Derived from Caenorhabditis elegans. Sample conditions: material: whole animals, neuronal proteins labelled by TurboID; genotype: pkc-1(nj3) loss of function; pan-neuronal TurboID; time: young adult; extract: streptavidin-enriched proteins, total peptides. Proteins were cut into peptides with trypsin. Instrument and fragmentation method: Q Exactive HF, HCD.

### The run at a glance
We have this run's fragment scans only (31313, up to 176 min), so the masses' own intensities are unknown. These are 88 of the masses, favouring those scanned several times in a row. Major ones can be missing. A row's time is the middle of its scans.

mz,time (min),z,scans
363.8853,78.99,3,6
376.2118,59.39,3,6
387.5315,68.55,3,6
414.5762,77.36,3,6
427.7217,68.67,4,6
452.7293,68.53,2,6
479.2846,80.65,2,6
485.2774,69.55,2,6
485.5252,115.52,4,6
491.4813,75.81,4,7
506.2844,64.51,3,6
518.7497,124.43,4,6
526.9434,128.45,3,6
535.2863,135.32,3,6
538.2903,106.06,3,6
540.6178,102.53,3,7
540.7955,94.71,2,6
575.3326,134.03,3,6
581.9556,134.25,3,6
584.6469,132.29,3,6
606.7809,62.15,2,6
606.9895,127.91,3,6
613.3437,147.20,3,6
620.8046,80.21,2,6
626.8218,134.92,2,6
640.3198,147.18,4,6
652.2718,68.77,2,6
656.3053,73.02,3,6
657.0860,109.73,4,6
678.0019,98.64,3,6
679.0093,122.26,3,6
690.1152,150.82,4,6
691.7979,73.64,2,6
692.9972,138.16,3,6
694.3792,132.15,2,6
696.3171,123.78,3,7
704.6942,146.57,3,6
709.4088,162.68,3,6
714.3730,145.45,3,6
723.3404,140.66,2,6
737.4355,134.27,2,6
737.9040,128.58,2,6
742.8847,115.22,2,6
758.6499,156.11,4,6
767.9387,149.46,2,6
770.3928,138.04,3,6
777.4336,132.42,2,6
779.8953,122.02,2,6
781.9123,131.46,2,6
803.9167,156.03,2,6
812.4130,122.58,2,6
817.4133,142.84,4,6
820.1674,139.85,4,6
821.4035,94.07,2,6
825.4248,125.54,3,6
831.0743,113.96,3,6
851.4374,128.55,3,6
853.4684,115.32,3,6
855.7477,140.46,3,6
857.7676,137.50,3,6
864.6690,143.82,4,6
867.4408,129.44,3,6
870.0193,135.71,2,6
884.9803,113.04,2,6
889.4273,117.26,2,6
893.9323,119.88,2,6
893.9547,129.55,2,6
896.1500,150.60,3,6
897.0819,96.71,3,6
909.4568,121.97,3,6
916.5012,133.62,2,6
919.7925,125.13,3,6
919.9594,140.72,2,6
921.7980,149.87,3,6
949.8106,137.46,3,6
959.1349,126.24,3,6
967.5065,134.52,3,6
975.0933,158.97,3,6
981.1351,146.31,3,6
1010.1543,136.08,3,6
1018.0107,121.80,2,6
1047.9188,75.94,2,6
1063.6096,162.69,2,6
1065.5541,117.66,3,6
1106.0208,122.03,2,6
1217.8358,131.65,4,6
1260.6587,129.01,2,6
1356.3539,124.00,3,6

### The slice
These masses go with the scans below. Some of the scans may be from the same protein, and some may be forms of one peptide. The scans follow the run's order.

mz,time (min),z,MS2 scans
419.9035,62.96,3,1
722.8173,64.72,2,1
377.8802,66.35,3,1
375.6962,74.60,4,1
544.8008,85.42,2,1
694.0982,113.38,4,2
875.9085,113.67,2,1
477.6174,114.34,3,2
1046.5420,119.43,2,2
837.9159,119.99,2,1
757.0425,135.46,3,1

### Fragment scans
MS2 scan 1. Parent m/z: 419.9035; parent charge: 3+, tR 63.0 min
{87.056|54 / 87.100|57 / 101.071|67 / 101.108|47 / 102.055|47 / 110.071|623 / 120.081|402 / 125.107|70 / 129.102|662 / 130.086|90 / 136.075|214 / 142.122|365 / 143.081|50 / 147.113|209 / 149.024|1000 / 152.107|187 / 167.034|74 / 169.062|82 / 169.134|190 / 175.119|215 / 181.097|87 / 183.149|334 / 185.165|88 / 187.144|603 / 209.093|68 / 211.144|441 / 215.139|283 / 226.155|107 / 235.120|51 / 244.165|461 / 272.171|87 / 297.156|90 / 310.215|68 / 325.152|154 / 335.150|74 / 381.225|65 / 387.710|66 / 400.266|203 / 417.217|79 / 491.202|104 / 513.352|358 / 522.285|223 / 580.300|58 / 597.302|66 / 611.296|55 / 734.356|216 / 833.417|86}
Top candidate: LTPLVHTDHPK
How sure: 0.99
Source protein: SH3 domain-containing GRB2-like protein (dnbp-1, G5ECK4)
Assignments: imm(K) = 101.108, imm(H) = 110.071, y1-H2O = 129.102, y1-NH3 = 130.086, y1 = 147.113, a2 = 187.144, b2 = 215.139, y2-H2O = 226.155, y2 = 244.165, int(PLV) = 310.215, y3 = 381.225, y7^2 = 417.217, int(HTDH) = 491.202, y9^2 = 522.285, y5 = 597.302, y6 = 734.356

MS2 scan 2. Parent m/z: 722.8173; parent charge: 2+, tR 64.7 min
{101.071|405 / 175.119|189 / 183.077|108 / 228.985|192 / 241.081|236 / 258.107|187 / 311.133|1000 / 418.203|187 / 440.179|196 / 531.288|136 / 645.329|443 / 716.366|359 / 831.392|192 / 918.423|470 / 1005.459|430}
Top candidate: (pyro)-QAQESSDANLNER
How sure: 0.99
Source protein: Ras GTPase-activating protein-binding protein gtbp-1 (gtbp-1, Q21351)
Assignments: imm(Q) = 101.071, y1 = 175.119, b2 = 183.077, int(QE) = 258.107, b3 = 311.133, y3 = 418.203, b4 = 440.179, y4 = 531.288, y5 = 645.329, y6 = 716.366, y7 = 831.392, y8 = 918.423, y9 = 1005.459

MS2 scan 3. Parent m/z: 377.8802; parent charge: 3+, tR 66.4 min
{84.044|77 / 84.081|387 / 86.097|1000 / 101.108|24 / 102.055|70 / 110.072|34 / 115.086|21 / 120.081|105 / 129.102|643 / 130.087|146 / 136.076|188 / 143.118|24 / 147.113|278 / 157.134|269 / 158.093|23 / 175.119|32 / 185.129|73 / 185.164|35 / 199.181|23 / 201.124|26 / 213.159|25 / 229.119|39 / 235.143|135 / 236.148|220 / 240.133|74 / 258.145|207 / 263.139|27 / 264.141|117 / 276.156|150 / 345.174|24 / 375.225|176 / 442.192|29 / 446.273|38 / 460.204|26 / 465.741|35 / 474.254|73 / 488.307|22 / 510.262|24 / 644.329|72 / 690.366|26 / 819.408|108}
Top candidate: ALKESDLVEK
How sure: 0.99
Source protein: Ulp1 protease family, C-terminal catalytic domain containing protein (CELE_Y94H6A.10, Q75MI6)
Assignments: imm(E-H2O) = 84.044, imm(K-NH3) = 84.081, imm(L/I) = 86.097, imm(K) = 101.108, imm(E) = 102.055, y1-H2O = 129.102, y1-NH3 = 130.087, y1 = 147.113, a2 = 157.134, b2 = 185.129, int(LV-CO) = 185.164, int(DL-CO) = 201.124, int(LV) = 213.159, int(DL) = 229.119, y4-NH3^2 = 236.148, y2-H2O = 258.145, y2 = 276.156, int(KES) = 345.174, y3 = 375.225, int(KESD) = 460.204, y8-NH3^2 = 465.741, y8^2 = 474.254, y4 = 488.307, b6 = 644.329, y6 = 690.366, y7 = 819.408

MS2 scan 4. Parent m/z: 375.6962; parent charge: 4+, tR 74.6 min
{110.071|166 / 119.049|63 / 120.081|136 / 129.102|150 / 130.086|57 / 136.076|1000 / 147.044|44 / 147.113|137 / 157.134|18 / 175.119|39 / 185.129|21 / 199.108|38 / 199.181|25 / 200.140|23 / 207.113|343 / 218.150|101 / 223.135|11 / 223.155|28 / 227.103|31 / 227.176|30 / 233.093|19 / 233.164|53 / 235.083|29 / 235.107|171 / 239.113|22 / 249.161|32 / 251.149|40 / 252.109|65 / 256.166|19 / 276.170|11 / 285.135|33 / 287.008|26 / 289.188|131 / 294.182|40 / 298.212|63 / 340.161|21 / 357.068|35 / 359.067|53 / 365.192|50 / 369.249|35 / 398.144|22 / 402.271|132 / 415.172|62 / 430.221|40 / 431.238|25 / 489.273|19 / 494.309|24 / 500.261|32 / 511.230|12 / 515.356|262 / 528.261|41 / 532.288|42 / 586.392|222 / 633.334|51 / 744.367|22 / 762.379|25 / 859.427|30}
Top candidate: LYNHLPETTHFK
How sure: 0.99
Source protein: Ras GTPase-activating protein-binding protein gtbp-1 (gtbp-1, Q21351)
Assignments: imm(H) = 110.071, imm(F) = 120.081, y1-H2O = 129.102, y1-NH3 = 130.086, imm(Y) = 136.076, y1 = 147.113, int(PE-CO) = 199.108, int(HL-CO) = 223.155, int(PE) = 227.103, int(TH) = 239.113, a2 = 249.161, int(HL) = 251.149, int(NH) = 252.109, y2-H2O = 276.170, int(HF) = 285.135, y2 = 294.182, int(TTH) = 340.161, int(NHL) = 365.192, int(YNH) = 415.172, y7^2 = 430.221, y3 = 431.238, a4 = 500.261, b4-NH3 = 511.230, b4 = 528.261, y4 = 532.288, y5 = 633.334, y6-H2O = 744.367, y6 = 762.379, y7 = 859.427
Likely co-fragmented peptide: YAILAAK, 2+, precursor 375.23. Ions: y2 = 218.150, b2 = 235.107, y3 = 289.188, y4 = 402.271, y5 = 515.356, y6 = 586.392

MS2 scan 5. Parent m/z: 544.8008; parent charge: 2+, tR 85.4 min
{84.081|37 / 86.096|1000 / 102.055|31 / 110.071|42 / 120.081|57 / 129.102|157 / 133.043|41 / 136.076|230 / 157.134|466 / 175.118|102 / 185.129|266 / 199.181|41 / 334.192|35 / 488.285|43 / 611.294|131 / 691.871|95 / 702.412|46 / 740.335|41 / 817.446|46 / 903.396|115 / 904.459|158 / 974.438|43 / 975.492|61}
Top candidate: LASDTIEALR
How sure: 0.99
Source protein: Acyl-CoA dehydrogenase family member 9, mitochondrial (acdh-13, H2KYN3)
Assignments: imm(L/I) = 86.096, imm(E) = 102.055, a2 = 157.134, y1 = 175.118, b2 = 185.129, y4 = 488.285, y6 = 702.412, y7 = 817.446, y8 = 904.459, y9 = 975.492

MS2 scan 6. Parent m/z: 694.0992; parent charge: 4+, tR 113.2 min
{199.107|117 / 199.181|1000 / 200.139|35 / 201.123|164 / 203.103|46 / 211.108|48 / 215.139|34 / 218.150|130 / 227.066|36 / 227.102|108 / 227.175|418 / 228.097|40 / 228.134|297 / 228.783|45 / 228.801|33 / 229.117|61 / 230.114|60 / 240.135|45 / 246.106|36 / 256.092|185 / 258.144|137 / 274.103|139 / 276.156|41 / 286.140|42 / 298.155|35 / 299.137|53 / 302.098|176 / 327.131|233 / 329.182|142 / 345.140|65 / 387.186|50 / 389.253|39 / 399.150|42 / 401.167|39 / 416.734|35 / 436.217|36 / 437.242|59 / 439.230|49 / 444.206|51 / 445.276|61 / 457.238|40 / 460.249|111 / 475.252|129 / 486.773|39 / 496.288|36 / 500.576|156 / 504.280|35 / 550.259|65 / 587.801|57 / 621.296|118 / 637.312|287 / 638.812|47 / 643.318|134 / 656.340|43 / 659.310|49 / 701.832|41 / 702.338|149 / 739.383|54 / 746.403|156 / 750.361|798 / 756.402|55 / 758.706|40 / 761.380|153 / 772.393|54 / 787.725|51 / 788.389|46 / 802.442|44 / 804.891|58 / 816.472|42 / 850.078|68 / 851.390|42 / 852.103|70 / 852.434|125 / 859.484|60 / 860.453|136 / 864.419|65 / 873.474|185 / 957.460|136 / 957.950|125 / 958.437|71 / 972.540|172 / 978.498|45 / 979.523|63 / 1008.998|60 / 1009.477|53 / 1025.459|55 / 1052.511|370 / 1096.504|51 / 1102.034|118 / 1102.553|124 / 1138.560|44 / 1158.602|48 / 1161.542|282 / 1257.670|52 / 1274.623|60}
Top candidate: LLADSAVSFTDHC(cam)VDGIVANKDNIAK
How sure: 0.90
Source protein: Probable fumarate hydratase, mitochondrial (fum-1, O17214)
Assignments: a2 = 199.181, y2-H2O = 200.139, y2-NH3 = 201.123, y2 = 218.150, b2 = 227.175, int(SAV-H2O) = 240.135, int(ADS-H2O) = 256.092, int(SAV) = 258.144, int(ADS) = 274.103, int(DGI) = 286.140, int(ADSA) = 345.140, int(LADS) = 387.186, y8^2 = 437.242, y4 = 445.276, y9^2 = 486.773, y21^3 = 758.706, y22^3 = 787.725, y7 = 802.442, y8 = 873.474, y9 = 972.540, y18^2 = 1008.998, y19^2 = 1052.511, y20^2 = 1102.034, b11-H2O = 1102.553, y12 = 1257.670

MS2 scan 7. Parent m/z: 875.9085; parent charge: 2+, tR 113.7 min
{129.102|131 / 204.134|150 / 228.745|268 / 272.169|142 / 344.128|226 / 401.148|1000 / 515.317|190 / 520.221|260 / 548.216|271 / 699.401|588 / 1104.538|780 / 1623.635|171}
Top candidate: C(pyrocam)SIGFVTSGC(cam)PSPTLGK
How sure: 0.40
Competing matches: something else 0.60
Source protein: Aminomethyltransferase (gcst-1, Q22968), if the peptide is right
Assignments: y1-H2O = 129.102, y2 = 204.134, b3 = 344.128, b4 = 401.148, y5 = 515.317, a5 = 520.221, b5 = 548.216, y7 = 699.401, y11 = 1104.538

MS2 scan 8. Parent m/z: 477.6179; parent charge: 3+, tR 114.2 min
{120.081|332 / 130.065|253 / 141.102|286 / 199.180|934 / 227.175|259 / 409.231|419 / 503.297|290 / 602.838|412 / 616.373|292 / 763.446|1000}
Top candidate: IITPDKFLTNLR
How sure: 0.90
Source protein: Acetylcholine regulator unc-18 (unc-18, P34815)
Assignments: imm(F) = 120.081, a2 = 199.180, b2 = 227.175, y4 = 503.297, y10^2 = 602.838, y5 = 616.373, y6 = 763.446

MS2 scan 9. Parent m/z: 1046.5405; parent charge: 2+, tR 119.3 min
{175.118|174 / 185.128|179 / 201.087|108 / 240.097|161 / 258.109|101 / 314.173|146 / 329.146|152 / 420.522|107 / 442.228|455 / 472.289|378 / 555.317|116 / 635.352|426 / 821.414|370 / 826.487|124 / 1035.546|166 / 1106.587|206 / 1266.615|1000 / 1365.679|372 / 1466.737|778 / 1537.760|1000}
Top candidate: IAEQIATVC(cam)ATLGEYPSLR
How sure: 0.99
Source protein: Acetylcholine regulator unc-18 (unc-18, P34815)
Assignments: y1 = 175.118, b2 = 185.128, int(AE) = 201.087, int(EQ-H2O) = 240.097, int(EQ) = 258.109, b3 = 314.173, int(AEQ) = 329.146, b4 = 442.228, y4 = 472.289, b5 = 555.317, y5 = 635.352, y7 = 821.414, y9 = 1035.546, y10 = 1106.587, y11 = 1266.615, y12 = 1365.679, y13 = 1466.737, y14 = 1537.760

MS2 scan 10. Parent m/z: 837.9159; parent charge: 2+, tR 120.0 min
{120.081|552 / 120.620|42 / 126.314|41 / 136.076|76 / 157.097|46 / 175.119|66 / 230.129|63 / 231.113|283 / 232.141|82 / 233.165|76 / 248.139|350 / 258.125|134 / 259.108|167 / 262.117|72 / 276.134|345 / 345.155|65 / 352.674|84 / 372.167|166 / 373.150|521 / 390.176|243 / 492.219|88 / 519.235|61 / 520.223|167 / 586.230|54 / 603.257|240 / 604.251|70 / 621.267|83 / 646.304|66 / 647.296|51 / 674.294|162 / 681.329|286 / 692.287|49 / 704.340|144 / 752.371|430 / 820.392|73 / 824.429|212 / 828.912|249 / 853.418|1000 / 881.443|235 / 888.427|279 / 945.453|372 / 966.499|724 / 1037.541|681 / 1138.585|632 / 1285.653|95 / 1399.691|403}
Top candidate: QFNFTAITAGSSAFGR
How sure: 0.99
Source protein: Probable electron transfer flavoprotein subunit alpha, mitochondrial (F27D4.1, Q93615)
Assignments: imm(F) = 120.081, y1 = 175.119, y2 = 232.141, a2 = 248.139, b2-H2O = 258.125, b2-NH3 = 259.108, int(FN) = 262.117, b2 = 276.134, b3-H2O = 372.167, b3-NH3 = 373.150, b3 = 390.176, b4-H2O = 519.235, b4-NH3 = 520.223, b5-NH3 = 621.267, y7 = 681.329, y8 = 752.371, precursor-H2O^2 = 828.912, y9 = 853.418, y10 = 966.499, y11 = 1037.541, y12 = 1138.585, y13 = 1285.653, y14 = 1399.691

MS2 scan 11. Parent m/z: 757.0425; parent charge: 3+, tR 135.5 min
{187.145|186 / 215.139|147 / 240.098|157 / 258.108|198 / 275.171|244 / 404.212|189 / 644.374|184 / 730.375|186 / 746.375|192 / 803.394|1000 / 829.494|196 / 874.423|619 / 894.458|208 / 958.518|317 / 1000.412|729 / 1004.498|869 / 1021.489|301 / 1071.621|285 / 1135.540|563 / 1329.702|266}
Top candidate: ASMSRPFGVAMLFAGVDQEGAK
How sure: 0.90
Source protein: Proteasome subunit alpha type-5 (pas-5, Q95008)
Assignments: int(QE-H2O) = 240.098, int(QE) = 258.108, y3 = 275.171, y4 = 404.212, y7 = 746.375, y8 = 803.394, y9 = 874.423, b10 = 1004.498, y10 = 1021.489, b11 = 1135.540

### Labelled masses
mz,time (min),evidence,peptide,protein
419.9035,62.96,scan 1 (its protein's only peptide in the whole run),LTPLVHTDHPK,dnbp-1 (rests on one peptide)
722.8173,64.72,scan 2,(pyro)-QAQESSDANLNER,gtbp-1
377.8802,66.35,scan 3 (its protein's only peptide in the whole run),ALKESDLVEK,"Ulp1 protease family, C-terminal catalytic domain containing protein (Q75MI6) (rests on one peptide)"
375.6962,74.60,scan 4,LYNHLPETTHFK,gtbp-1
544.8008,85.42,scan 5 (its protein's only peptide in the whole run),LASDTIEALR,acdh-13 (rests on one peptide)
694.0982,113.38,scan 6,LLADSAVSFTDHC(cam)VDGIVANKDNIAK,fum-1
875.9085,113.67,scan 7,C(pyrocam)SIGFVTSGC(cam)PSPTLGK (only a guess),"gcst-1, if the peptide is right"
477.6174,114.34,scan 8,IITPDKFLTNLR,unc-18
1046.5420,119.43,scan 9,IAEQIATVC(cam)ATLGEYPSLR,unc-18
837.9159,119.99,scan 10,QFNFTAITAGSSAFGR,F27D4.1
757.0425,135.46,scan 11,ASMSRPFGVAMLFAGVDQEGAK,pas-5

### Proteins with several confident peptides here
- Scans 2 and 4: 2 peptides of Ras GTPase-activating protein-binding protein gtbp-1 (gtbp-1, Q21351). These scans cover residues 81-92 and 314-326 of its 473 residues.
- Scans 8 and 9: 2 peptides of Acetylcholine regulator unc-18 (unc-18, P34815). These scans cover residues 170-188 and 572-583 of its 591 residues.